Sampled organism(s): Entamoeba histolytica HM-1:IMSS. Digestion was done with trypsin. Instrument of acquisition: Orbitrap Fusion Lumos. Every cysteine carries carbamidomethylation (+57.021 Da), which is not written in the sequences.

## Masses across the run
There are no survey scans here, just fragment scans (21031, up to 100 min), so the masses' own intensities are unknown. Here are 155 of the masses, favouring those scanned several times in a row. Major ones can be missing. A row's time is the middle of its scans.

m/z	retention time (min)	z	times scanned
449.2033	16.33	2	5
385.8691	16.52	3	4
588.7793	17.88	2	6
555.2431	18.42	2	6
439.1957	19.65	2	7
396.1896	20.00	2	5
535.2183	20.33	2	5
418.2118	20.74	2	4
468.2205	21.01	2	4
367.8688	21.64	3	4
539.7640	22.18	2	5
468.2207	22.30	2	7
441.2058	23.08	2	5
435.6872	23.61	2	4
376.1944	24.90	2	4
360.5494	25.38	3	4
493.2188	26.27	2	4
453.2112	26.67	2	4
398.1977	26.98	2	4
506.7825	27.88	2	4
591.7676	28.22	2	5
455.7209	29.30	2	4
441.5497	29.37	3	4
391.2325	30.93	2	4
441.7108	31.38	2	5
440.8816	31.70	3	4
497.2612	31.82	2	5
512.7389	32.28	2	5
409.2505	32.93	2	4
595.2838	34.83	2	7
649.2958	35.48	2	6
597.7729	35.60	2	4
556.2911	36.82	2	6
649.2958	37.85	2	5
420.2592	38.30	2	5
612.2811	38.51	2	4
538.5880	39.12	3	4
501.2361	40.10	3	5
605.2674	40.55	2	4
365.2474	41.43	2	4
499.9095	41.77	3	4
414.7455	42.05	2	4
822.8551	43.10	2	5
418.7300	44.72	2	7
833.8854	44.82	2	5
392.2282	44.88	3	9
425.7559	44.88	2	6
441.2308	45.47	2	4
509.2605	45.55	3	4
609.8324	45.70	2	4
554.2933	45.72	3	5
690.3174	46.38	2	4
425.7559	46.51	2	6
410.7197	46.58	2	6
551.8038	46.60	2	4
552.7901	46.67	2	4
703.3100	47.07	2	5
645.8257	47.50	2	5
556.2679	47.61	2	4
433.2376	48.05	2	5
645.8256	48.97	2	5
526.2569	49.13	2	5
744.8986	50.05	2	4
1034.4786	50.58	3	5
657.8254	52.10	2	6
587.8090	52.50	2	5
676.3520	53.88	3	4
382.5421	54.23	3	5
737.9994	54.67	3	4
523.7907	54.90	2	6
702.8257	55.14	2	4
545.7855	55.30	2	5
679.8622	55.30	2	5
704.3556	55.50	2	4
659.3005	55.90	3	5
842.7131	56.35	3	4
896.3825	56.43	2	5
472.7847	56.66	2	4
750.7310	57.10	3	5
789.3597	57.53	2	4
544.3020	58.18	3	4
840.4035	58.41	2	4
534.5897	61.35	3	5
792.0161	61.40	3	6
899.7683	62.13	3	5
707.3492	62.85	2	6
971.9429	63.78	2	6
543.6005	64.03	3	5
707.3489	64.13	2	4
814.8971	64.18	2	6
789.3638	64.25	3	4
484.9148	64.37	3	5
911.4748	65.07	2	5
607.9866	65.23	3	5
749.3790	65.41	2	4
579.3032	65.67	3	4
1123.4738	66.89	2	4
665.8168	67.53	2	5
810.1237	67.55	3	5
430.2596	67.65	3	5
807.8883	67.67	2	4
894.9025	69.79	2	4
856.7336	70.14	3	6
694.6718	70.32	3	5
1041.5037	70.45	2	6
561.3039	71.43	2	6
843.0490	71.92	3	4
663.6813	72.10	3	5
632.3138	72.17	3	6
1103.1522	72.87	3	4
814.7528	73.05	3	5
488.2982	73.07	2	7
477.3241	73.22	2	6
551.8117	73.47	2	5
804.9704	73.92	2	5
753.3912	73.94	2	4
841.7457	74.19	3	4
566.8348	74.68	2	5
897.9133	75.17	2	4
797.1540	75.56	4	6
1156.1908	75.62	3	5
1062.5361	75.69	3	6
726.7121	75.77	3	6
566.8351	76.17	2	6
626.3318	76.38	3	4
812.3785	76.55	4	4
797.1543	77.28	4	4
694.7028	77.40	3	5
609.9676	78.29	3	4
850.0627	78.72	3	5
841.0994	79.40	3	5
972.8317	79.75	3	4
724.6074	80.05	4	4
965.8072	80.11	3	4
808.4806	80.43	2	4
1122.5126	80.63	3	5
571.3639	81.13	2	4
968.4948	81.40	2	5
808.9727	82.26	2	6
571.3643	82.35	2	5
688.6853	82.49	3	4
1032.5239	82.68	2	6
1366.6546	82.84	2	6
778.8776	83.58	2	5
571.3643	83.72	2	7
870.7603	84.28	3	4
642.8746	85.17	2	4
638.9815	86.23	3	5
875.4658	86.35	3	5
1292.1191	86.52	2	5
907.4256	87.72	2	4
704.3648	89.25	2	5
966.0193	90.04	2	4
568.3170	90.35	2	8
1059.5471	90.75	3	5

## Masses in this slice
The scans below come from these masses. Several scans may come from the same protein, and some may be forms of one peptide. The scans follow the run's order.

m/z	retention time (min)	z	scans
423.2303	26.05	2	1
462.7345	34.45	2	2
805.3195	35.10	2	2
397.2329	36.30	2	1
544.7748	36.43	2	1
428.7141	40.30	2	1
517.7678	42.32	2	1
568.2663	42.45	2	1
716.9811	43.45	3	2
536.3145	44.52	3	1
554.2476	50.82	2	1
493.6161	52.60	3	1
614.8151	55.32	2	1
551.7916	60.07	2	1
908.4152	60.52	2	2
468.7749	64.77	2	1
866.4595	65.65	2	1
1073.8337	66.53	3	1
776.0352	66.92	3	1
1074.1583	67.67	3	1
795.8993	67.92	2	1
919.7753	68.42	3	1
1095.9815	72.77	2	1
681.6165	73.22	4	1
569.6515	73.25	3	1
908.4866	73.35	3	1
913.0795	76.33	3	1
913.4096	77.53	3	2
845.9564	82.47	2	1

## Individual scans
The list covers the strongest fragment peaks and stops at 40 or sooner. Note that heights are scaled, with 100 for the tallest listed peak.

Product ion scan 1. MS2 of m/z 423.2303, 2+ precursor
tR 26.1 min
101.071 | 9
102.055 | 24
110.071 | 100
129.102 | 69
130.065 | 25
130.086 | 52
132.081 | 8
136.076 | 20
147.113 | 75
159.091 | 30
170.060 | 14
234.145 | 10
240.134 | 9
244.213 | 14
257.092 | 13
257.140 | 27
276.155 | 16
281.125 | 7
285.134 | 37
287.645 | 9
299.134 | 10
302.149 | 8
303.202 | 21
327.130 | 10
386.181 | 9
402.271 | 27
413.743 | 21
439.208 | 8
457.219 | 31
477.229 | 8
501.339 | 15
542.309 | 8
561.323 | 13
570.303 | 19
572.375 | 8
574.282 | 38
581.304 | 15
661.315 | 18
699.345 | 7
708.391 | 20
Best candidate: HFTAIEK
Estimated confidence: 0.99
Could also be: none
Ions assigned: 102.055 (E immonium) | 110.071 (H immonium) | 129.102 (y1-H2O) | 130.086 (y1-NH3) | 147.113 (y1) | 257.140 (a2) | 276.155 (y2) | 285.134 (b2) | 386.181 (b3) | 439.208 (b4-H2O) | 457.219 (b4) | 542.309 (a5) | 561.323 (y5) | 570.303 (b5) | 699.345 (b6) | 708.391 (y6)
Probable co-eluting peptide: QGSAVVGVK [z=2] - 303.202 (y3) | 402.271 (y4) | 501.339 (y5) | 572.375 (y6)

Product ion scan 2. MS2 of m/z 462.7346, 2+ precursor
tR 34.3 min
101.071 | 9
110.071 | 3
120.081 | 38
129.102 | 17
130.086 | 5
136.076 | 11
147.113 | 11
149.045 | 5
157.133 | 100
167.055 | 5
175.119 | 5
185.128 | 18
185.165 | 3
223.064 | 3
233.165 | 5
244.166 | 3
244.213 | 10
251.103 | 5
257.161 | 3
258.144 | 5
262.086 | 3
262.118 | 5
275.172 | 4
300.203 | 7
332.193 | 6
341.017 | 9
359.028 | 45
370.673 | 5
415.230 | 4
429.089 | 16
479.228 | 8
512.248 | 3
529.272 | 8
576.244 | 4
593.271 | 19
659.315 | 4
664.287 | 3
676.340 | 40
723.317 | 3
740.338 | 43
Best candidate: AIFNM(ox)NAK
Estimated confidence: 0.99
Could also be: none
Ions assigned: 120.081 (F immonium) | 129.102 (y1-H2O) | 130.086 (y1-NH3) | 147.113 (y1) | 157.133 (a2) | 185.128 (b2) | 262.086 (NM(ox) internal) | 262.118 (FN internal) | 332.193 (b3) | 370.673 (y6++) | 415.230 (y4-CH4SO) | 479.228 (y4) | 529.272 (y5-CH4SO) | 576.244 (b5-NH3) | 593.271 (b5) | 676.340 (y6-CH4SO) | 723.317 (y6-NH3) | 740.338 (y6)

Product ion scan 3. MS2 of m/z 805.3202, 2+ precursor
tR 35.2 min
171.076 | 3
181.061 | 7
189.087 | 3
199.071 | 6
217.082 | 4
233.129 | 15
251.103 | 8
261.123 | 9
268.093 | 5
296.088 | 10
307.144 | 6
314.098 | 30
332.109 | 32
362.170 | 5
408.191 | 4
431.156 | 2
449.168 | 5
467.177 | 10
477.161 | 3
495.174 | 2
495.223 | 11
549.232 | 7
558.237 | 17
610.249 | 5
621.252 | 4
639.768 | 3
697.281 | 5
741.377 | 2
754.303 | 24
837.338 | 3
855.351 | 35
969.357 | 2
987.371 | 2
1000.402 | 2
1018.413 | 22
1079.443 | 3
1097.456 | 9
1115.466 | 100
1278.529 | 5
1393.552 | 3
Best candidate: ESDYPYTGSDSTCK
Estimated confidence: 0.99
Could also be: none
Ions assigned: 189.087 (a2) | 199.071 (b2-H2O) | 217.082 (b2) | 233.129 (YP-CO internal) | 261.123 (YP internal) | 307.144 (y2) | 314.098 (b3-H2O) | 332.109 (b3) | 362.170 (PYT internal) | 408.191 (y3) | 467.177 (a4) | 477.161 (b4-H2O) | 495.174 (b4) | 495.223 (y4) | 549.232 (y10-H2O++) | 558.237 (y10++) | 610.249 (y5) | 621.252 (PYTGSD internal) | 639.768 (y11++) | 697.281 (y6) | 754.303 (y7) | 837.338 (y8-H2O) | 855.351 (y8) | 1018.413 (y9) | 1097.456 (y10-H2O) | 1115.466 (y10) | 1278.529 (y11) | 1393.552 (y12)

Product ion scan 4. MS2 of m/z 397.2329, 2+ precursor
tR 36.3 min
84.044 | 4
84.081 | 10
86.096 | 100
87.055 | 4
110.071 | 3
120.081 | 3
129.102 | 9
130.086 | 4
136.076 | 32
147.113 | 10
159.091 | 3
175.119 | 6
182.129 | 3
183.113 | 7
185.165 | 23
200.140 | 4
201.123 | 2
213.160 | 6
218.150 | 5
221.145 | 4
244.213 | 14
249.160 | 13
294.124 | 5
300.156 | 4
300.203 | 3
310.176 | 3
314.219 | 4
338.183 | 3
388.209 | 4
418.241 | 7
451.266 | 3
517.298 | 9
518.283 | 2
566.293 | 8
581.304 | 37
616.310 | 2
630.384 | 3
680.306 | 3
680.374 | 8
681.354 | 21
Best candidate: IVYSVGR
Estimated confidence: 0.95
Could also be: none
Ions assigned: 86.096 (L/I immonium) | 136.076 (Y immonium) | 175.119 (y1) | 185.165 (a2) | 213.160 (b2) | 418.241 (y4) | 581.304 (y5) | 680.374 (y6)

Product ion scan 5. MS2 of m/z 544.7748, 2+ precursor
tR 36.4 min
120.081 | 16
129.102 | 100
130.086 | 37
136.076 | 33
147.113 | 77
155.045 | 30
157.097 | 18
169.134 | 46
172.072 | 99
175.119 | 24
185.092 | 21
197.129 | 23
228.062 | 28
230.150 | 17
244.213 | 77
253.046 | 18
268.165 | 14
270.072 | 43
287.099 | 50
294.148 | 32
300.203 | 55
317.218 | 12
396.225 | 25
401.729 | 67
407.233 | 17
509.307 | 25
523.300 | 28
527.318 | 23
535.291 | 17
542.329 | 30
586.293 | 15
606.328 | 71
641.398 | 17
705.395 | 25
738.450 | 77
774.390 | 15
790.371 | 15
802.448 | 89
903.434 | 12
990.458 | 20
Best candidate: NGDPVAQIM(ox)K
Estimated confidence: 0.99
Could also be: none
Ions assigned: 129.102 (y1-H2O) | 130.086 (y1-NH3) | 147.113 (y1) | 155.045 (b2-NH3) | 169.134 (PV-CO internal) | 172.072 (b2) | 197.129 (PV internal) | 230.150 (y2-CH4SO) | 268.165 (PVA internal) | 270.072 (b3-NH3) | 287.099 (b3) | 294.148 (y2) | 396.225 (PVAQ internal) | 401.729 (y7++) | 407.233 (y3) | 509.307 (PVAQI internal) | 535.291 (y4) | 542.329 (y5-CH4SO) | 606.328 (y5) | 641.398 (y6-CH4SO) | 705.395 (y6) | 738.450 (y7-CH4SO) | 802.448 (y7)

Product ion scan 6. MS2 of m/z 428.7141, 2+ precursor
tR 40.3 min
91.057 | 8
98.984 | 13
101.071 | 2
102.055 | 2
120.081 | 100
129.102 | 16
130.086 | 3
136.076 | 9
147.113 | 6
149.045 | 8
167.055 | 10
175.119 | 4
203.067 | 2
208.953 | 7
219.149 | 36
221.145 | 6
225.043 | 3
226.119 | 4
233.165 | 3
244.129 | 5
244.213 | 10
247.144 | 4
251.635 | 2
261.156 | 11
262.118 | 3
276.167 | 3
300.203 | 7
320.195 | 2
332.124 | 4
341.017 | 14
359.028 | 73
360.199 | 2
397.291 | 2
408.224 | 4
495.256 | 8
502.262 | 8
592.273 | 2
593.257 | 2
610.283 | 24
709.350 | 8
Best candidate: FVDSFNK
Estimated confidence: 0.99
Could also be: none
Ions assigned: 120.081 (F immonium) | 129.102 (y1-H2O) | 130.086 (y1-NH3) | 147.113 (y1) | 203.067 (DS internal) | 219.149 (a2) | 244.129 (y2-NH3) | 247.144 (b2) | 261.156 (y2) | 262.118 (FN internal) | 408.224 (y3) | 495.256 (y4) | 592.273 (y5-H2O) | 593.257 (y5-NH3) | 610.283 (y5) | 709.350 (y6)

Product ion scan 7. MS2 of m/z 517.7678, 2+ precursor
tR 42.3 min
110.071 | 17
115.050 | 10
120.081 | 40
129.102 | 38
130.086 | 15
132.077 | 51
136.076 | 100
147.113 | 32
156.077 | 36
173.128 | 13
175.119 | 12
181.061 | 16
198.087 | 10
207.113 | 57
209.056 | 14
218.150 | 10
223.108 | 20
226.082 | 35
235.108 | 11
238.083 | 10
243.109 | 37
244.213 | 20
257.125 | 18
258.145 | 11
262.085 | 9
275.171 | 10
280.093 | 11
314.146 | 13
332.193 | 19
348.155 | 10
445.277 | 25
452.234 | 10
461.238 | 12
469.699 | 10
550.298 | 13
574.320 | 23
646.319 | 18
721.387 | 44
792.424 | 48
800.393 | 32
Best candidate: NQAFELNAK
Estimated confidence: 0.99
Could also be: none
Ions assigned: 120.081 (F immonium) | 129.102 (y1-H2O) | 130.086 (y1-NH3) | 147.113 (y1) | 218.150 (y2) | 226.082 (b2-NH3) | 243.109 (b2) | 314.146 (b3) | 332.193 (y3) | 348.155 (AFE internal) | 445.277 (y4) | 452.234 (y8-NH3++) | 461.238 (AFEL internal) | 574.320 (y5) | 721.387 (y6) | 792.424 (y7)

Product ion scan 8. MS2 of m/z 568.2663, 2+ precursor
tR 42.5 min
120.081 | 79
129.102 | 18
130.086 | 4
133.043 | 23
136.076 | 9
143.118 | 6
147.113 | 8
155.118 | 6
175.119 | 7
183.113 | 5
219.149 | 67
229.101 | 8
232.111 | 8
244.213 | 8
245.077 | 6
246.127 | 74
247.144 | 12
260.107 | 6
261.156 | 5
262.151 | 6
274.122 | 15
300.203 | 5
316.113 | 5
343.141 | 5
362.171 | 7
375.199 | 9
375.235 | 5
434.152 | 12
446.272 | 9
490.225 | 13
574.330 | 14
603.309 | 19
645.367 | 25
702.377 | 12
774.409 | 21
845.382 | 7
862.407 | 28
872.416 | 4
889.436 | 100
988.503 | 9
Best candidate: CLCVLDNNK
Estimated confidence: 0.99
Could also be: none
Ions assigned: 129.102 (y1-H2O) | 130.086 (y1-NH3) | 133.043 (a1) | 147.113 (y1) | 246.127 (a2) | 261.156 (y2) | 274.122 (b2) | 375.199 (y3) | 434.152 (b3) | 490.225 (y4) | 603.309 (y5) | 702.377 (y6) | 845.382 (y7-NH3) | 862.407 (y7)
Probable co-eluting peptide: FVDEAQAISR [z=2] - 175.119 (y1) | 247.144 (b2) | 262.151 (y2) | 362.171 (b3) | 375.235 (y3) | 446.272 (y4) | 574.330 (y5) | 645.367 (y6) | 774.409 (y7) | 889.436 (y8) | 988.503 (y9)

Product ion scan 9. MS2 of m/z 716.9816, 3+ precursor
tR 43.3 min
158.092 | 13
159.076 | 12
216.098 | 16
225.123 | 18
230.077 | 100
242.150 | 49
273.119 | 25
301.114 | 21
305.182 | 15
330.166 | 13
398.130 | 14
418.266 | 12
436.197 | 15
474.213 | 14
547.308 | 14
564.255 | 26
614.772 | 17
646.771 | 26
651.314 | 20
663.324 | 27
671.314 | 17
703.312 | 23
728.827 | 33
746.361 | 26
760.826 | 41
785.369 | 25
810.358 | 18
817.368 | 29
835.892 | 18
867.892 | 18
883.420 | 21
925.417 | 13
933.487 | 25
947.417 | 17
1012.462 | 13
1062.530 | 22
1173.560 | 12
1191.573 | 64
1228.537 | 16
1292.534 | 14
Best candidate: GGDANTLDLSEEHM(ox)VQCTR
Estimated confidence: 0.99
Could also be: none
Ions assigned: 158.092 (y1-NH3) | 216.098 (NT internal) | 230.077 (b3) | 273.119 (a4) | 301.114 (b4) | 330.166 (TLD internal) | 398.130 (b5-NH3) | 436.197 (y3) | 474.213 (y7++) | 564.255 (y4) | 614.772 (y10-CH4SO++) | 646.771 (y10++) | 663.324 (y5) | 671.314 (y11-CH4SO++) | 703.312 (y11++) | 728.827 (y12-CH4SO++) | 746.361 (y6-CH4SO) | 760.826 (y12++) | 785.369 (y13-CH4SO++) | 810.358 (y6) | 817.368 (y13++) | 835.892 (y14-CH4SO++) | 867.892 (y14++) | 883.420 (y7-CH4SO) | 947.417 (y7) | 1012.462 (y8-CH4SO) | 1228.537 (y10-CH4SO) | 1292.534 (y10)

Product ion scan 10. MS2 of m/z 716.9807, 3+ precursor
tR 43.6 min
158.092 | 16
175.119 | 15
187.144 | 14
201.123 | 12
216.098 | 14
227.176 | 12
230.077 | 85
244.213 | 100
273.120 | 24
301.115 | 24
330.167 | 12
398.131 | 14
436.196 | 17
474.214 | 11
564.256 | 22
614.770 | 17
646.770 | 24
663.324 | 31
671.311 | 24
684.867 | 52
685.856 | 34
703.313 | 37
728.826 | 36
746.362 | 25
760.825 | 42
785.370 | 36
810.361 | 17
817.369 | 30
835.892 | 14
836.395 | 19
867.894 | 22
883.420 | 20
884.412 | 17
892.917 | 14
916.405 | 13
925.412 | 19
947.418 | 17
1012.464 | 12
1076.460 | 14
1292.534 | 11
Same precursor as scan 9 and at about the same time. Shared peaks include scan 9's y7, y7++, y10, y10++, y11++, y12++, y13++ and y14++.
Best candidate: GGDANTLDLSEEHM(ox)VQCTR
Estimated confidence: 0.99
Could also be: none
Ions assigned: 158.092 (y1-NH3) | 175.119 (y1) | 201.123 (LS internal) | 216.098 (NT internal) | 230.077 (b3) | 273.120 (a4) | 301.115 (b4) | 330.167 (TLD internal) | 398.131 (b5-NH3) | 436.196 (y3) | 474.214 (y7++) | 564.256 (y4) | 614.770 (y10-CH4SO++) | 646.770 (y10++) | 663.324 (y5) | 671.311 (y11-CH4SO++) | 703.313 (y11++) | 728.826 (y12-CH4SO++) | 746.362 (y6-CH4SO) | 760.825 (y12++) | 785.370 (y13-CH4SO++) | 810.361 (y6) | 817.369 (y13++) | 835.892 (y14-CH4SO++) | 836.395 (y14-CH4SO++ M+1) | 867.894 (y14++) | 883.420 (y7-CH4SO) | 916.405 (y15-NH3++) | 947.418 (y7) | 1012.464 (y8-CH4SO) | 1076.460 (y8) | 1292.534 (y10)

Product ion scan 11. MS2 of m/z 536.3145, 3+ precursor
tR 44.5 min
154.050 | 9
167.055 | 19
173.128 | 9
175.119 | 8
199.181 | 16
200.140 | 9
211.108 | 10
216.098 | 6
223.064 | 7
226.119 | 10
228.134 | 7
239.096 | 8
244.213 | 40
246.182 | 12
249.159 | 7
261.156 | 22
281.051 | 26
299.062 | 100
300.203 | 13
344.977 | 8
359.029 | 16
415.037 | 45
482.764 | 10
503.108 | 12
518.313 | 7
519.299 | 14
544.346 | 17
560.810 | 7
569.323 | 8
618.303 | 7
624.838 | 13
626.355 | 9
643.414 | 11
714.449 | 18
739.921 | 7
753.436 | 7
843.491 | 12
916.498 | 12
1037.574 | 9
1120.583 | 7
Best candidate: KNITLGHEAVGQIVK
Estimated confidence: 0.99
Could also be: none
Ions assigned: 226.119 (b2-NH3) | 228.134 (AVG internal) | 246.182 (y2) | 482.764 (b9++) | 544.346 (y5) | 560.810 (b11++) | 624.838 (b12++) | 626.355 (y12++) | 643.414 (y6) | 714.449 (y7) | 739.921 (y14++) | 843.491 (y8) | 1037.574 (y10)

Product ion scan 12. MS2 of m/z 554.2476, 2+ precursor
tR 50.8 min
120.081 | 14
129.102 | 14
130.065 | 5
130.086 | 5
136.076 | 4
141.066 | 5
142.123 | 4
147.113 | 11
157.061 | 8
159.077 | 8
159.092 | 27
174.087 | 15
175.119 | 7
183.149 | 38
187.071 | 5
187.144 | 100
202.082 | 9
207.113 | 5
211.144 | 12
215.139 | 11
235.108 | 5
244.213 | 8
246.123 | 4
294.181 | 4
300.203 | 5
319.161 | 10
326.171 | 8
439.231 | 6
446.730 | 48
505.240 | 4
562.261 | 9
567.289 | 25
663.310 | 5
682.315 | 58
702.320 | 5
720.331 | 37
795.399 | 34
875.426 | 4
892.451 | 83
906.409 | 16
Best candidate: NSWGTGWGDK
Estimated confidence: 0.99
Could also be: none
Ions assigned: 129.102 (y1-H2O) | 130.086 (y1-NH3) | 147.113 (y1) | 159.092 (W immonium) | 174.087 (a2) | 202.082 (b2) | 319.161 (y3) | 505.240 (y4) | 562.261 (y5) | 663.310 (y6) | 702.320 (y7-H2O) | 720.331 (y7) | 906.409 (y8)

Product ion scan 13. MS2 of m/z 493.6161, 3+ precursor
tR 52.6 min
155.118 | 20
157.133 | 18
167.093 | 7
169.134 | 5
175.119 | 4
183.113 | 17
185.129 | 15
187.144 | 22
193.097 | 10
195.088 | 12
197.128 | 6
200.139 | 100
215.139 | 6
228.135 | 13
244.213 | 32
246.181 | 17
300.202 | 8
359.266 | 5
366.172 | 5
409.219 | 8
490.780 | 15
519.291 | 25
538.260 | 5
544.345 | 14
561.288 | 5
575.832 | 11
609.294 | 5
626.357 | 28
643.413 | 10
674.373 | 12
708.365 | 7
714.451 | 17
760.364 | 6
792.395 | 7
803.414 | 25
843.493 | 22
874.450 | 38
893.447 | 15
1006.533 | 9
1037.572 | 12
Compared with scan 11, the neutral mass is about 128.10 Da lighter. The peaks in common include that scan's y2, y5, y6, y7, y8, y10 and y12++.
Best candidate: NITLGHEAVGQIVK
Estimated confidence: 0.99
Could also be: none
Ions assigned: 167.093 (GH-CO internal) | 187.144 (IT-CO internal) | 195.088 (GH internal) | 197.128 (IT-H2O internal) | 200.139 (a2) | 215.139 (IT internal) | 228.135 (b2) | 246.181 (y2) | 359.266 (y3) | 409.219 (TLGH internal) | 490.780 (y9++) | 519.291 (y10++) | 544.345 (y5) | 575.832 (y11++) | 626.357 (y12++) | 643.413 (y6) | 714.451 (y7) | 843.493 (y8) | 1037.572 (y10)
Probable co-eluting peptide: IAELDDLAK [z=2] - 185.129 (b2) | 561.288 (y5) | 674.373 (y6) | 803.414 (y7) | 874.450 (y8)

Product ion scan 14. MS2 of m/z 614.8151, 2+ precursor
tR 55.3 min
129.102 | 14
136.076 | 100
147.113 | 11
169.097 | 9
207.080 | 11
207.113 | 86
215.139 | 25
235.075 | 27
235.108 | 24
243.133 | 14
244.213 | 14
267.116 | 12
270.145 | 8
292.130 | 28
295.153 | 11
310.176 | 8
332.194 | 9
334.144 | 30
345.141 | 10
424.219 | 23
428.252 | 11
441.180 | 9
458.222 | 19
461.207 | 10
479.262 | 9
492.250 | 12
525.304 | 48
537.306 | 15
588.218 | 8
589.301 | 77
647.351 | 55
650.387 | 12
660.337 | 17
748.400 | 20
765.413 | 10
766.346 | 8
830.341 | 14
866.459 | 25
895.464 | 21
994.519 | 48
Best candidate: AYGATDIINYK
Estimated confidence: 0.99
Could also be: none
Ions assigned: 129.102 (y1-H2O) | 136.076 (Y immonium) | 147.113 (y1) | 207.113 (a2) | 235.108 (b2) | 292.130 (b3) | 310.176 (y2) | 345.141 (GATD internal) | 424.219 (y3) | 537.306 (y4) | 650.387 (y5) | 765.413 (y6) | 866.459 (y7) | 994.519 (y9)
Probable co-eluting peptide: M(ox)SVFTPAFQGK [z=2] - 235.075 (b2) | 332.194 (y3) | 334.144 (b3) | 479.262 (y4) | 647.351 (y6) | 748.400 (y7) | 895.464 (y8)

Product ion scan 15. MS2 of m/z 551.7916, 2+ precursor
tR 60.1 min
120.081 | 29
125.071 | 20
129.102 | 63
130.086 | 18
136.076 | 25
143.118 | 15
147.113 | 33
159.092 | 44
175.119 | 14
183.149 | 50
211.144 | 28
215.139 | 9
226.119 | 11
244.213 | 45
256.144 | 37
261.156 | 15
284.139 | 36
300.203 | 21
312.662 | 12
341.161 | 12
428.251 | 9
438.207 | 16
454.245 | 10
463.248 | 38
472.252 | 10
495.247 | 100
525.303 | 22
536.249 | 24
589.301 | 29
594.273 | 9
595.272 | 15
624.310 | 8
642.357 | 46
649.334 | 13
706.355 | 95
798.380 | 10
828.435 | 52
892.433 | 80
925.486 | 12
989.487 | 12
Best candidate: LPWGLGM(ox)ANK
Estimated confidence: 0.99
Could also be: none
Ions assigned: 129.102 (y1-H2O) | 130.086 (y1-NH3) | 147.113 (y1) | 159.092 (W immonium) | 183.149 (a2) | 211.144 (b2) | 256.144 (PW-CO internal) | 261.156 (y2) | 284.139 (PW internal) | 341.161 (PWG internal) | 438.207 (y8-NH3++) | 454.245 (b4) | 463.248 (y9-CH4SO++) | 472.252 (y5-CH4SO) | 495.247 (y9++) | 536.249 (y5) | 642.357 (y7-CH4SO) | 649.334 (y6) | 706.355 (y7) | 828.435 (y8-CH4SO) | 892.433 (y8) | 925.486 (y9-CH4SO) | 989.487 (y9)

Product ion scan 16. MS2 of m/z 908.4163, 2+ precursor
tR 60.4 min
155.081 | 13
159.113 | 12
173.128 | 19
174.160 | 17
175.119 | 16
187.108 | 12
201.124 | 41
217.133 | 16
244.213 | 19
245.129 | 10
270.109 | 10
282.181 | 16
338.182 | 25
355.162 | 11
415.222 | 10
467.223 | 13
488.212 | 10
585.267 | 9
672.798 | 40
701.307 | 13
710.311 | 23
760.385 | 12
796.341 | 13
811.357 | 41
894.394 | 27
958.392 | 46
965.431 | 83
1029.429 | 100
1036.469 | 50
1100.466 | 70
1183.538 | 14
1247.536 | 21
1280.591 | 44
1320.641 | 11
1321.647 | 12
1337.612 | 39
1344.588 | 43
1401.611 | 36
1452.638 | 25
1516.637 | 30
Best candidate: LSVDGPFAAM(ox)TNEEYR
Estimated confidence: 0.99
Could also be: none
Ions assigned: 155.081 (GP internal) | 159.113 (SV-CO internal) | 173.128 (a2) | 175.119 (y1) | 187.108 (SV internal) | 201.124 (b2) | 217.133 (PF-CO internal) | 245.129 (PF internal) | 270.109 (DGP internal) | 282.181 (b3-H2O) | 338.182 (y2) | 415.222 (b4) | 467.223 (y3) | 672.798 (y11++) | 701.307 (y12++) | 710.311 (y5) | 811.357 (y6) | 894.394 (y7-CH4SO) | 958.392 (y7) | 965.431 (y8-CH4SO) | 1029.429 (y8) | 1036.469 (y9-CH4SO) | 1100.466 (y9) | 1183.538 (y10-CH4SO) | 1247.536 (y10) | 1280.591 (y11-CH4SO) | 1337.612 (y12-CH4SO) | 1344.588 (y11) | 1401.611 (y12) | 1452.638 (y13-CH4SO) | 1516.637 (y13)

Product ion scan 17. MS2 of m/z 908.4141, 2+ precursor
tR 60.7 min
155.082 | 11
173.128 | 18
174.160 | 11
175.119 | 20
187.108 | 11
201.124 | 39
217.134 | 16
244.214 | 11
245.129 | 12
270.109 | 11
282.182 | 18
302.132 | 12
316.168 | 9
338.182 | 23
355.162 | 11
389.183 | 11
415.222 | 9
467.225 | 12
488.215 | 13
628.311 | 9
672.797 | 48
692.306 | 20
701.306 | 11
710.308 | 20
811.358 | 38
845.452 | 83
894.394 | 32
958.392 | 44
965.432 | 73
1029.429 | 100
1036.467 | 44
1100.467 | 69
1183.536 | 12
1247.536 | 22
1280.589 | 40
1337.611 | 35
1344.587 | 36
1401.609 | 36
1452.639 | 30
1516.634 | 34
Same precursor as scan 16 and at about the same time. Recurring here: scan 16's y8, y9, y10, y11, y11++, y12, y12++ and y13.
Best candidate: LSVDGPFAAM(ox)TNEEYR
Estimated confidence: 0.99
Could also be: none
Ions assigned: 155.082 (GP internal) | 173.128 (a2) | 175.119 (y1) | 187.108 (SV internal) | 201.124 (b2) | 217.134 (PF-CO internal) | 245.129 (PF internal) | 270.109 (DGP internal) | 282.182 (b3-H2O) | 316.168 (PFA internal) | 338.182 (y2) | 415.222 (b4) | 467.225 (y3) | 672.797 (y11++) | 692.306 (y5-H2O) | 701.306 (y12++) | 710.308 (y5) | 811.358 (y6) | 894.394 (y7-CH4SO) | 958.392 (y7) | 965.432 (y8-CH4SO) | 1029.429 (y8) | 1036.467 (y9-CH4SO) | 1100.467 (y9) | 1183.536 (y10-CH4SO) | 1247.536 (y10) | 1280.589 (y11-CH4SO) | 1337.611 (y12-CH4SO) | 1344.587 (y11) | 1401.609 (y12) | 1452.639 (y13-CH4SO) | 1516.634 (y13)

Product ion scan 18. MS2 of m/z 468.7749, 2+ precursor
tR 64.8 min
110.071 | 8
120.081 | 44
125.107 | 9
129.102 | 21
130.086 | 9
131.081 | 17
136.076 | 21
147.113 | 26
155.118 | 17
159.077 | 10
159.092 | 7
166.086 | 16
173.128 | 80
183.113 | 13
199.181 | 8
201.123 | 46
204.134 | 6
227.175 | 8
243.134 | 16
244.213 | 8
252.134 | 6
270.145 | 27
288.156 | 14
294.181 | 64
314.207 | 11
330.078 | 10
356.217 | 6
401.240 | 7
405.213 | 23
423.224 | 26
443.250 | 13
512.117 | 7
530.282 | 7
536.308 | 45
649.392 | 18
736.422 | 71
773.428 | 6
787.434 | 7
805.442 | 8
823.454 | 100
Best candidate: LSSLLEFK
Estimated confidence: 0.99
Could also be: none
Ions assigned: 120.081 (F immonium) | 129.102 (y1-H2O) | 130.086 (y1-NH3) | 147.113 (y1) | 173.128 (a2) | 183.113 (b2-H2O) | 199.181 (LL-CO internal) | 201.123 (b2) | 227.175 (LL internal) | 243.134 (LE internal) | 270.145 (b3-H2O) | 288.156 (b3) | 294.181 (y2) | 314.207 (SLL internal) | 356.217 (LLE internal) | 401.240 (b4) | 405.213 (y3-H2O) | 423.224 (y3) | 443.250 (SLLE internal) | 536.308 (y4) | 649.392 (y5) | 736.422 (y6) | 805.442 (y7-H2O) | 823.454 (y7)

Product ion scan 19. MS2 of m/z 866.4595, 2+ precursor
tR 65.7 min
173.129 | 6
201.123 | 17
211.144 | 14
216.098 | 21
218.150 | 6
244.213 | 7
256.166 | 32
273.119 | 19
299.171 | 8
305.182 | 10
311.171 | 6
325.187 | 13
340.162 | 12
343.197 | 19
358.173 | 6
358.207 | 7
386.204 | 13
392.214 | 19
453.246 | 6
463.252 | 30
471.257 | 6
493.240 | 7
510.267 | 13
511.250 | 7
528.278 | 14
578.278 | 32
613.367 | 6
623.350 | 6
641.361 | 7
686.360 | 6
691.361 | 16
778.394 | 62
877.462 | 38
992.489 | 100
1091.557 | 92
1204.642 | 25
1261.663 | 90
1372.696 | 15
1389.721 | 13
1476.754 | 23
Best candidate: AALSQGLVDVSIDASSAK
Estimated confidence: 0.99
Could also be: none
Ions assigned: 201.123 (y2-NH3) | 216.098 (SQ internal) | 218.150 (y2) | 256.166 (b3) | 273.119 (SQG internal) | 299.171 (QGL internal) | 305.182 (y3) | 325.187 (b4-H2O) | 343.197 (b4) | 386.204 (LSQG internal) | 392.214 (y4) | 453.246 (b5-H2O) | 463.252 (y5) | 471.257 (b5) | 510.267 (b6-H2O) | 511.250 (b6-NH3) | 528.278 (b6) | 578.278 (y6) | 613.367 (a7) | 623.350 (b7-H2O) | 641.361 (b7) | 686.360 (y14-H2O++) | 691.361 (y7) | 778.394 (y8) | 877.462 (y9) | 992.489 (y10) | 1091.557 (y11) | 1204.642 (y12) | 1261.663 (y13) | 1372.696 (y14-NH3) | 1389.721 (y14) | 1476.754 (y15)

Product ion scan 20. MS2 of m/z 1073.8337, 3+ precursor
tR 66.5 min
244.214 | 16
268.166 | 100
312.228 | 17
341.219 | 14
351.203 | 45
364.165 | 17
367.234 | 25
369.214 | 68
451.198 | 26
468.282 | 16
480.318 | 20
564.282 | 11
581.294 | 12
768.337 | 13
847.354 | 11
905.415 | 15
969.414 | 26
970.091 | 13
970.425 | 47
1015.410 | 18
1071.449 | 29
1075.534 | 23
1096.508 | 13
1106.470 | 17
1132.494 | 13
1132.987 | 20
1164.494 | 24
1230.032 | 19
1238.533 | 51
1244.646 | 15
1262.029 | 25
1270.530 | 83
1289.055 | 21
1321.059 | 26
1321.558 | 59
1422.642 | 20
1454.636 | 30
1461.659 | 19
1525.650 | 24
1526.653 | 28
Best candidate: VIVPAVTPDWGSSAAQDGFSQHSNGM(ox)LSGCK
Estimated confidence: 0.90
Could also be: none
Ions assigned: 268.166 (VPA internal) | 312.228 (b3) | 364.165 (y3) | 367.234 (VPAV internal) | 369.214 (PAVT internal) | 451.198 (y4) | 480.318 (b5) | 564.282 (y5) | 581.294 (PAVTPD internal) | 768.337 (y7) | 905.415 (y9-CH4SO) | 969.414 (y9) | 970.091 (y28+++) | 1071.449 (y21++) | 1106.470 (y10) | 1132.494 (y22-CH4SO++) | 1132.987 (y22-CH4SO++ M+1) | 1164.494 (y22++) | 1238.533 (y24-CH4SO++) | 1262.029 (y24-NH3++) | 1270.530 (y24++) | 1289.055 (y25-CH4SO++) | 1321.059 (y25++) | 1321.558 (y12) | 1422.642 (y28-CH4SO++) | 1454.636 (y28++) | 1461.659 (y14-CH4SO) | 1525.650 (y14) | 1526.653 (y14 M+1)

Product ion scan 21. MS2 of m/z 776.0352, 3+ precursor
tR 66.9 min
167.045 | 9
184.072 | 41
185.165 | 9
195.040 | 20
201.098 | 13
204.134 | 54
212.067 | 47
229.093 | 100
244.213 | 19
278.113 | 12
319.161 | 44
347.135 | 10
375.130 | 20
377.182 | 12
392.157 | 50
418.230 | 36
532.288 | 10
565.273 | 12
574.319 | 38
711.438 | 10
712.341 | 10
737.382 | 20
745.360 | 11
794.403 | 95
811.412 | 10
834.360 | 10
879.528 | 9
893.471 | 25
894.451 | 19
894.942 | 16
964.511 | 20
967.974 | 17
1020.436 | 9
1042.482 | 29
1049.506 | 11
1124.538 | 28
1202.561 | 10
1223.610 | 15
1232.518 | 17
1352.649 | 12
Best candidate: NNYFALNHEVCAVGYGVVDGK
Estimated confidence: 0.99
Could also be: none
Ions assigned: 201.098 (a2) | 204.134 (y2) | 212.067 (b2-NH3) | 229.093 (b2) | 278.113 (NY internal) | 319.161 (y3) | 375.130 (b3-NH3) | 377.182 (VGYG internal) | 392.157 (b3) | 418.230 (y4) | 574.319 (y6) | 737.382 (y7) | 745.360 (y14++) | 794.403 (y8) | 893.471 (y9) | 964.511 (y10) | 967.974 (y18++) | 1049.506 (y19++) | 1124.538 (y11) | 1202.561 (b10) | 1223.610 (y12) | 1352.649 (y13)

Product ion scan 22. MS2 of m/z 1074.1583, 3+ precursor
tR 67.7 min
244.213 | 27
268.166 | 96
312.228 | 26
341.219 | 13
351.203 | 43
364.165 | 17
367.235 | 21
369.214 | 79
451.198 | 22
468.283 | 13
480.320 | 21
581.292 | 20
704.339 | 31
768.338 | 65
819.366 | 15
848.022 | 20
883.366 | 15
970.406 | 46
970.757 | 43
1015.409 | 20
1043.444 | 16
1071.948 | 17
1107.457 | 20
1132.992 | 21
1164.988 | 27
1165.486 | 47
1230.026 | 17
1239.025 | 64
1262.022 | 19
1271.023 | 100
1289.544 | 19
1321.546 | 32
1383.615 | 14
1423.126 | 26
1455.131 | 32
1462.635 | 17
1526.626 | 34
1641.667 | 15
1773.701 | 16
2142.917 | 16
Relative to scan 20, this peptide measures about 0.97 Da heavier. Shared peaks include that scan's b3, b5, y3, y4 and y7. Shifted by that mass, divided by the ion's charge: scan 20's y9 to 970.406, y10 to 1107.457, y14 to 1526.626, y21++ to 1071.948, y22++ to 1164.988.
Best candidate: VIVPAVTPDWGSSAAQDGFSQHSN(deam)GM(ox)LSGCK
Estimated confidence: 0.99
Could also be: none
Ions assigned: 268.166 (VPA internal) | 312.228 (b3) | 364.165 (y3) | 367.235 (VPAV internal) | 369.214 (PAVT internal) | 451.198 (y4) | 480.320 (b5) | 581.292 (PAVTPD internal) | 704.339 (y7-CH4SO) | 768.338 (y7) | 819.366 (y8-CH4SO) | 883.366 (y8) | 970.406 (y9) | 1043.444 (y20++) | 1071.948 (y21++) | 1107.457 (y10) | 1132.992 (y22-CH4SO++) | 1164.988 (y22++) | 1165.486 (y22++ M+1) | 1239.025 (y24-CH4SO++) | 1262.022 (y24-H2O++) | 1271.023 (y24++) | 1289.544 (y25-CH4SO++) | 1321.546 (y25++) | 1423.126 (y28-CH4SO++) | 1455.131 (y28++) | 1462.635 (y14-CH4SO) | 1526.626 (y14) | 1641.667 (y15)

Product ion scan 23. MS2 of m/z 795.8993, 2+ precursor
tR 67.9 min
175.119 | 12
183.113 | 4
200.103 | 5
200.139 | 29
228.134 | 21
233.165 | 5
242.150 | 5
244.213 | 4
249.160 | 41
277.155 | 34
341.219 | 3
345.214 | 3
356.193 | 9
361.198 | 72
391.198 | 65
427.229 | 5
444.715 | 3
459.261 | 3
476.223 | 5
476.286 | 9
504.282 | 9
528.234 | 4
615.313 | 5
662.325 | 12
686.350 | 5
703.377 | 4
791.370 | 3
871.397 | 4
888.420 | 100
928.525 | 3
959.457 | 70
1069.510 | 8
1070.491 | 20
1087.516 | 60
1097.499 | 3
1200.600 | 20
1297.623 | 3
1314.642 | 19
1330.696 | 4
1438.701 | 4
Best candidate: YLNIQAPESVDWR
Estimated confidence: 0.99
Could also be: none
Ions assigned: 175.119 (y1) | 200.103 (QA internal) | 200.139 (LN-CO internal) | 228.134 (LN internal) | 242.150 (IQ internal) | 249.160 (a2) | 277.155 (b2) | 341.219 (LNI internal) | 356.193 (NIQ internal) | 361.198 (y2) | 391.198 (b3) | 427.229 (NIQA internal) | 444.715 (y7++) | 476.223 (y3) | 476.286 (a4) | 504.282 (b4) | 528.234 (PESVD internal) | 615.313 (b5-NH3) | 662.325 (y5) | 686.350 (b6-NH3) | 703.377 (b6) | 791.370 (y6) | 871.397 (y7-NH3) | 888.420 (y7) | 959.457 (y8) | 1069.510 (y9-H2O) | 1070.491 (y9-NH3) | 1087.516 (y9) | 1200.600 (y10) | 1297.623 (y11-NH3) | 1314.642 (y11)

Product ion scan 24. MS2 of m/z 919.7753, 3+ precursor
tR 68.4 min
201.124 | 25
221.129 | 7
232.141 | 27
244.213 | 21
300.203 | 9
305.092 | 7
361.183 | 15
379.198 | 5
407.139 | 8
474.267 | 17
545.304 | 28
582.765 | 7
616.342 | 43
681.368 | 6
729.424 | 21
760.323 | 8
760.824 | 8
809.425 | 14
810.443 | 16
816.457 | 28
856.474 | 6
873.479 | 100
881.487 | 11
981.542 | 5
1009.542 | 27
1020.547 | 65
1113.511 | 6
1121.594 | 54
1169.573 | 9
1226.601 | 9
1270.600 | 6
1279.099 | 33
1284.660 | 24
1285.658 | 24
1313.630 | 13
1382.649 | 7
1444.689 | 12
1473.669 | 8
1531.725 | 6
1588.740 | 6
Best candidate: VTPIRDQAQCGSCYTFGSLAALEGR
Estimated confidence: 0.99
Could also be: none
Ions assigned: 201.124 (b2) | 232.141 (y2) | 305.092 (CGS internal) | 361.183 (y3) | 474.267 (y4) | 545.304 (y5) | 616.342 (y6) | 681.368 (PIRDQA internal) | 729.424 (y7) | 810.443 (b7) | 816.457 (y8) | 873.479 (y9) | 881.487 (b8) | 981.542 (a9) | 1009.542 (b9) | 1020.547 (y10) | 1121.594 (y11) | 1169.573 (b10) | 1226.601 (b11) | 1279.099 (y23++) | 1284.660 (y12) | 1285.658 (y12 M+1) | 1313.630 (b12) | 1444.689 (y13) | 1473.669 (b13) | 1531.725 (y14) | 1588.740 (y15)

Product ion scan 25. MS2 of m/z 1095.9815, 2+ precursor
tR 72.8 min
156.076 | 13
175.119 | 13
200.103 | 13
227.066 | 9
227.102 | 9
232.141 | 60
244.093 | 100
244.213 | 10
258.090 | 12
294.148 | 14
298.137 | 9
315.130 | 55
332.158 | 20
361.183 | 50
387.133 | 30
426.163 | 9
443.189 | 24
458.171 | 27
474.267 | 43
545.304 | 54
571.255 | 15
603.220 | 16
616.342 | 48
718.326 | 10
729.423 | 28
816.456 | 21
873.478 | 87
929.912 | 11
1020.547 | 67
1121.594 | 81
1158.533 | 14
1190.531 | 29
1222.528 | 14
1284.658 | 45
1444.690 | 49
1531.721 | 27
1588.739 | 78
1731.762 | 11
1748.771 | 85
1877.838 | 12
Compared with scan 24, this peptide measures about 566.36 Da lighter. The peaks in common include scan 24's y8, y9, y10, y11, y12, y13, y14 and y15. Moved by the same mass: scan 24's b7 to 244.093 (b2 here), b8 to 315.130 (b3 here), b9 to 443.189 (b4 here), b10 to 603.220 (b5 here).
Best candidate: DQAQCGSCYTFGSLAALEGR
Estimated confidence: 0.99
Could also be: none
Ions assigned: 175.119 (y1) | 200.103 (QA internal) | 227.066 (b2-NH3) | 232.141 (y2) | 244.093 (b2) | 315.130 (b3) | 361.183 (y3) | 426.163 (b4-NH3) | 443.189 (b4) | 474.267 (y4) | 545.304 (y5) | 603.220 (b5) | 616.342 (y6) | 729.423 (y7) | 816.456 (y8) | 873.478 (y9) | 929.912 (y17-H2O++) | 1020.547 (y10) | 1121.594 (y11) | 1284.658 (y12) | 1444.690 (y13) | 1531.721 (y14) | 1588.739 (y15) | 1748.771 (y16)

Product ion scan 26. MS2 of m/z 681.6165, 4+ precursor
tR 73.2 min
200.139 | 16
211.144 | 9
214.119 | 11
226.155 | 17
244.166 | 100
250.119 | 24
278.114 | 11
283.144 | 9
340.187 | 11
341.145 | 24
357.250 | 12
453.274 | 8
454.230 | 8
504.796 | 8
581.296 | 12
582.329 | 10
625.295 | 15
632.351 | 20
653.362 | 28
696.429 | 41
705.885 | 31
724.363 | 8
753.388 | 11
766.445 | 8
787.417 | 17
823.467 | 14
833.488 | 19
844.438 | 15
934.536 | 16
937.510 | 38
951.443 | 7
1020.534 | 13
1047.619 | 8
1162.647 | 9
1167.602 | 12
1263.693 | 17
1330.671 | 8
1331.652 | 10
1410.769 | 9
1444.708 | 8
Best candidate: IAKPGADIGNVNYFTDLTHPIEIPK
Estimated confidence: 0.99
Could also be: none
Ions assigned: 200.139 (AK internal) | 211.144 (PI internal) | 214.119 (NV internal) | 226.155 (y2-H2O) | 244.166 (y2) | 250.119 (NY-CO internal) | 278.114 (NY internal) | 340.187 (PIE internal) | 341.145 (PGAD internal) | 357.250 (y3) | 453.274 (PIEI internal) | 454.230 (PGADI internal) | 632.351 (y11++) | 653.362 (b7) | 696.429 (y6) | 705.885 (y12++) | 766.445 (b8) | 787.417 (y13++) | 823.467 (b9) | 833.488 (y7) | 844.438 (y14++) | 934.536 (y8) | 937.510 (b10) | 1047.619 (y9) | 1162.647 (y10) | 1263.693 (y11) | 1410.769 (y12)

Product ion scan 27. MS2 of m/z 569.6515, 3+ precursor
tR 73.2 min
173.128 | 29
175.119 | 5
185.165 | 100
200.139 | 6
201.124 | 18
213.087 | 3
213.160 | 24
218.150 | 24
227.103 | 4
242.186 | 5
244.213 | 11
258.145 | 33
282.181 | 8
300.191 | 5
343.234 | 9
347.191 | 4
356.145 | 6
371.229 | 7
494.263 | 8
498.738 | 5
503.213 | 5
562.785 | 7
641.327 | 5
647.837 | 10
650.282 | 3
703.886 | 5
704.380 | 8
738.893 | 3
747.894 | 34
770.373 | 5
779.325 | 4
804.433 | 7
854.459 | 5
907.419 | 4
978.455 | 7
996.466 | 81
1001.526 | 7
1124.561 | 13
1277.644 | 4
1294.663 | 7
Best candidate: VISIGLKPEEFFEAK
Estimated confidence: 0.99
Could also be: none
Ions assigned: 185.165 (a2) | 200.139 (y2-H2O) | 201.124 (y2-NH3) | 213.160 (b2) | 218.150 (y2) | 227.103 (PE internal) | 242.186 (LK internal) | 258.145 (SIG internal) | 282.181 (b3-H2O) | 300.191 (b3) | 347.191 (y3) | 356.145 (PEE internal) | 371.229 (ISIG internal) | 494.263 (y4) | 498.738 (y8++) | 503.213 (PEEF internal) | 562.785 (y9++) | 641.327 (y5) | 647.837 (y11++) | 650.282 (PEEFF internal) | 704.380 (y12++) | 738.893 (y13-H2O++) | 747.894 (y13++) | 770.373 (y6) | 779.325 (PEEFFE internal) | 804.433 (y14++) | 978.455 (y8-H2O) | 996.466 (y8) | 1124.561 (y9) | 1277.644 (y11-NH3) | 1294.663 (y11)

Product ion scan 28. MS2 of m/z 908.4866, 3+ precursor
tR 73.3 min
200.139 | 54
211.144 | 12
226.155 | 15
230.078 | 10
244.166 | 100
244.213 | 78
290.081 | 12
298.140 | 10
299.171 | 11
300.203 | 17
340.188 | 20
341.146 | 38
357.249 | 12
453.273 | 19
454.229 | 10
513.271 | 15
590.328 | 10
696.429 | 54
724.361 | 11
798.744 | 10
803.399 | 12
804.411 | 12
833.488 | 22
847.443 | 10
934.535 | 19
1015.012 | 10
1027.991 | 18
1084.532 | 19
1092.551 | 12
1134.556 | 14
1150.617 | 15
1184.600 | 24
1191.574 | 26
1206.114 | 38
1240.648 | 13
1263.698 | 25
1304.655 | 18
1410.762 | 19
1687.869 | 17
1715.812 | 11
Same neutral mass as scan 26, in a different charge state and at about the same time. Shared peaks include scan 26's y2, y3, y6, y7, y8, y11 and y12.
Best candidate: IAKPGADIGNVNYFTDLTHPIEIPK
Estimated confidence: 0.90
Could also be: none
Ions assigned: 226.155 (y2-H2O) | 244.166 (y2) | 340.188 (PIE internal) | 341.146 (PGAD internal) | 357.249 (y3) | 453.273 (PIEI internal) | 454.229 (PGADI internal) | 696.429 (y6) | 804.411 (y22+++) | 833.488 (y7) | 934.535 (y8) | 1150.617 (b12) | 1206.114 (y22++) | 1240.648 (b23++) | 1263.698 (y11) | 1410.762 (y12) | 1687.869 (y14)

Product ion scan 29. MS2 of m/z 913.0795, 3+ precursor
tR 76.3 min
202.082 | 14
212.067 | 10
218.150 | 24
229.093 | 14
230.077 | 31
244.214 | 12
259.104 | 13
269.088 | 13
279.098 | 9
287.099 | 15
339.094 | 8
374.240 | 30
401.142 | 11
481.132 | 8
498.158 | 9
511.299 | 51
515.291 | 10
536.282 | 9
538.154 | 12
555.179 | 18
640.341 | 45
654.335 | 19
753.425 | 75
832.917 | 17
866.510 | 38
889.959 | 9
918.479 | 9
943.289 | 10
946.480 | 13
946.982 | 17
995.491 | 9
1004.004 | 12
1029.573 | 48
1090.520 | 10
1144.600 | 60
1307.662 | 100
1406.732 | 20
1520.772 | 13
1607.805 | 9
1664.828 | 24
Best candidate: DNGNNGCNGGLGSNVYDYIIEHGVAK
Estimated confidence: 0.99
Could also be: none
Ions assigned: 202.082 (a2) | 212.067 (b2-H2O) | 218.150 (y2) | 229.093 (NN internal) | 230.077 (b2) | 259.104 (a3) | 269.088 (b3-H2O) | 279.098 (YD internal) | 287.099 (b3) | 374.240 (y4) | 401.142 (b4) | 498.158 (b5-NH3) | 511.299 (y5) | 515.291 (y9++) | 555.179 (b6-NH3) | 640.341 (y6) | 654.335 (y11++) | 753.425 (y7) | 832.917 (y15++) | 866.510 (y8) | 943.289 (b10-NH3) | 946.480 (y18++) | 946.982 (y18++ M+1) | 1029.573 (y9) | 1144.600 (y10) | 1307.662 (y11) | 1406.732 (y12) | 1520.772 (y13) | 1607.805 (y14) | 1664.828 (y15)

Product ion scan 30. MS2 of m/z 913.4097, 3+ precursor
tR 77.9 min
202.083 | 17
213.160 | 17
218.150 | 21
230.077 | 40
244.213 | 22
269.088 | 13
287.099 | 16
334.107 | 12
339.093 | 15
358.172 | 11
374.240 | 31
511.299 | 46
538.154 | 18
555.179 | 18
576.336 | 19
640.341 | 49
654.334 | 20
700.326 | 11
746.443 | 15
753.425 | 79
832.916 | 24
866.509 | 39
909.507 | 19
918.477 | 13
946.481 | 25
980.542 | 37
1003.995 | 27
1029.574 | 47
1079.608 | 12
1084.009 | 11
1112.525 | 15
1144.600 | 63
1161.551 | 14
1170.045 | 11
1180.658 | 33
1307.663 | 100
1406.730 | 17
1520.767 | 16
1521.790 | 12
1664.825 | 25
Compared with scan 29, the neutral mass is about 0.99 Da heavier. Shared peaks include that scan's y10, y11, y11++, y12, y13, y15, y15++ and y18++.
Best candidate: DNGNNGCN(deam)GGLGSNVYDYIIEHGVAK
Estimated confidence: 0.98
Could also be: none
Ions assigned: 202.083 (a2) | 218.150 (y2) | 230.077 (b2) | 269.088 (b3-H2O) | 287.099 (b3) | 358.172 (GSNV internal) | 374.240 (y4) | 511.299 (y5) | 555.179 (b6-NH3) | 640.341 (y6) | 654.334 (y11++) | 753.425 (y7) | 832.916 (y15++) | 866.509 (y8) | 946.481 (y18++) | 1003.995 (y19++) | 1029.574 (y9) | 1084.009 (y20++) | 1112.525 (y21++) | 1144.600 (y10) | 1307.663 (y11) | 1406.730 (y12) | 1520.767 (y13) | 1664.825 (y15)

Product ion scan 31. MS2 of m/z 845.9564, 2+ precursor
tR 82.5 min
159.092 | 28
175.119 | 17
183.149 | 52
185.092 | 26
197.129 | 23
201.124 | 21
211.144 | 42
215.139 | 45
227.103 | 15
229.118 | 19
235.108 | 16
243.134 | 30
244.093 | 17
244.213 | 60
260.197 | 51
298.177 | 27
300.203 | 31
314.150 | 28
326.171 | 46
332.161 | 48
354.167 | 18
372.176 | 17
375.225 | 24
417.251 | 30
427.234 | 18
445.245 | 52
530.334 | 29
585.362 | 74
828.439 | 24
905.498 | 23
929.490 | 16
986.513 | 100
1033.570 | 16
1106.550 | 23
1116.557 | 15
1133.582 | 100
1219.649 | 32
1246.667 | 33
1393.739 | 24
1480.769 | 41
Best candidate: LPSFLFGTNEPIDIK
Estimated confidence: 0.99
Could also be: none
Ions assigned: 183.149 (a2) | 185.092 (PS internal) | 201.124 (ID-CO internal) | 211.144 (b2) | 227.103 (EP internal) | 229.118 (ID internal) | 235.108 (SF internal) | 244.093 (NE internal) | 260.197 (y2) | 298.177 (b3) | 314.150 (PSF-H2O internal) | 326.171 (PID internal) | 332.161 (PSF internal) | 375.225 (y3) | 417.251 (a4) | 427.234 (b4-H2O) | 445.245 (b4) | 585.362 (y5) | 828.439 (y7) | 929.490 (y8) | 986.513 (y9) | 1106.550 (b10) | 1116.557 (y10-NH3) | 1133.582 (y10) | 1246.667 (y11) | 1393.739 (y12) | 1480.769 (y13)

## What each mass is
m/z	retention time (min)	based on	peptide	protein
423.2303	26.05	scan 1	HFTAIEK	CP2
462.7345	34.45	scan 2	AIFNM(ox)NAK	CP2
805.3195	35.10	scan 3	ESDYPYTGSDSTCK	CP2
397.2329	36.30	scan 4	IVYSVGR	Chitin synthase export chaperone (C4LWW6)
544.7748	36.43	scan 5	NGDPVAQIM(ox)K	NADP-dependent alcohol dehydrogenase, putative (C4M162)
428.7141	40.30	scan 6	FVDSFNK	CP2
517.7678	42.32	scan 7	NQAFELNAK	Chitin synthase export chaperone (C4LWW6)
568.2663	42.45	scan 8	CLCVLDNNK	NADP-dependent alcohol dehydrogenase, putative (C4M162)
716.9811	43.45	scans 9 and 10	GGDANTLDLSEEHM(ox)VQCTR	CP2
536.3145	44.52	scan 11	KNITLGHEAVGQIVK	NADP-dependent alcohol dehydrogenase, putative (C4M162)
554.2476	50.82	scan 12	NSWGTGWGDK	CP2
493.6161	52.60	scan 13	NITLGHEAVGQIVK	NADP-dependent alcohol dehydrogenase, putative (C4M162)
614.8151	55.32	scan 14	AYGATDIINYK	NADP-dependent alcohol dehydrogenase, putative (C4M162)
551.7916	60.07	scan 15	LPWGLGM(ox)ANK	NADP-dependent alcohol dehydrogenase, putative (C4M162)
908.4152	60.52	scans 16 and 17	LSVDGPFAAM(ox)TNEEYR	CP2
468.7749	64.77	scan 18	LSSLLEFK	NADP-dependent alcohol dehydrogenase, putative (C4M162)
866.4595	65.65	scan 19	AALSQGLVDVSIDASSAK	CP2
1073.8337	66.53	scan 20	VIVPAVTPDWGSSAAQDGFSQHSNGM(ox)LSGCK	NADP-dependent alcohol dehydrogenase, putative (C4M162)
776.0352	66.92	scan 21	NNYFALNHEVCAVGYGVVDGK	CP2 (or a close relative)
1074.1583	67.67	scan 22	VIVPAVTPDWGSSAAQDGFSQHSN(deam)GM(ox)LSGCK	NADP-dependent alcohol dehydrogenase, putative (C4M162)
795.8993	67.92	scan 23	YLNIQAPESVDWR	CP2
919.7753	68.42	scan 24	VTPIRDQAQCGSCYTFGSLAALEGR	CP2
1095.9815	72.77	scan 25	DQAQCGSCYTFGSLAALEGR	CP2
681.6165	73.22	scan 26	IAKPGADIGNVNYFTDLTHPIEIPK	NADP-dependent alcohol dehydrogenase, putative (C4M162)
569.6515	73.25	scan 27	VISIGLKPEEFFEAK	Chitin synthase export chaperone (C4LWW6)
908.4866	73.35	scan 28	IAKPGADIGNVNYFTDLTHPIEIPK	NADP-dependent alcohol dehydrogenase, putative (C4M162)
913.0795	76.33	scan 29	DNGNNGCNGGLGSNVYDYIIEHGVAK	CP2
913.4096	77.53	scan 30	DNGNNGCN(deam)GGLGSNVYDYIIEHGVAK	CP2
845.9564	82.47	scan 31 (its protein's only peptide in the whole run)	LPSFLFGTNEPIDIK	mannose-6-phosphate isomerase (C4M8I8) (rests on one peptide)

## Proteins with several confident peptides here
- Scans 1, 2, 3, 6, 9, 10, 12, 16, 17, 19, 21, 23, 24, 25, 29 and 30: 13 peptides of Cysteine proteinase 2 (CP2, Q01958). These scans cover residues 26-32, 37-51, 57-72, 89-101, 106-130, 136-194, 219-236, 252-272 and 279-288 of its 315 residues. 1 of the peptides could also come from a close relative.
- Scans 4, 7 and 27: 3 peptides of Chitin synthase export chaperone (EHI_126900, C4LWW6). These scans cover residues 11-25, 29-35 and 42-50 of its 265 residues.
- Scans 5, 8, 11, 13, 14, 15, 18, 20, 22, 26 and 28: 9 peptides of NADP-dependent alcohol dehydrogenase, putative (EHI_107210, C4M162). These scans cover residues 9-17, 59-73, 87-117, 215-235, 261-295 and 312-319 of its 367 residues.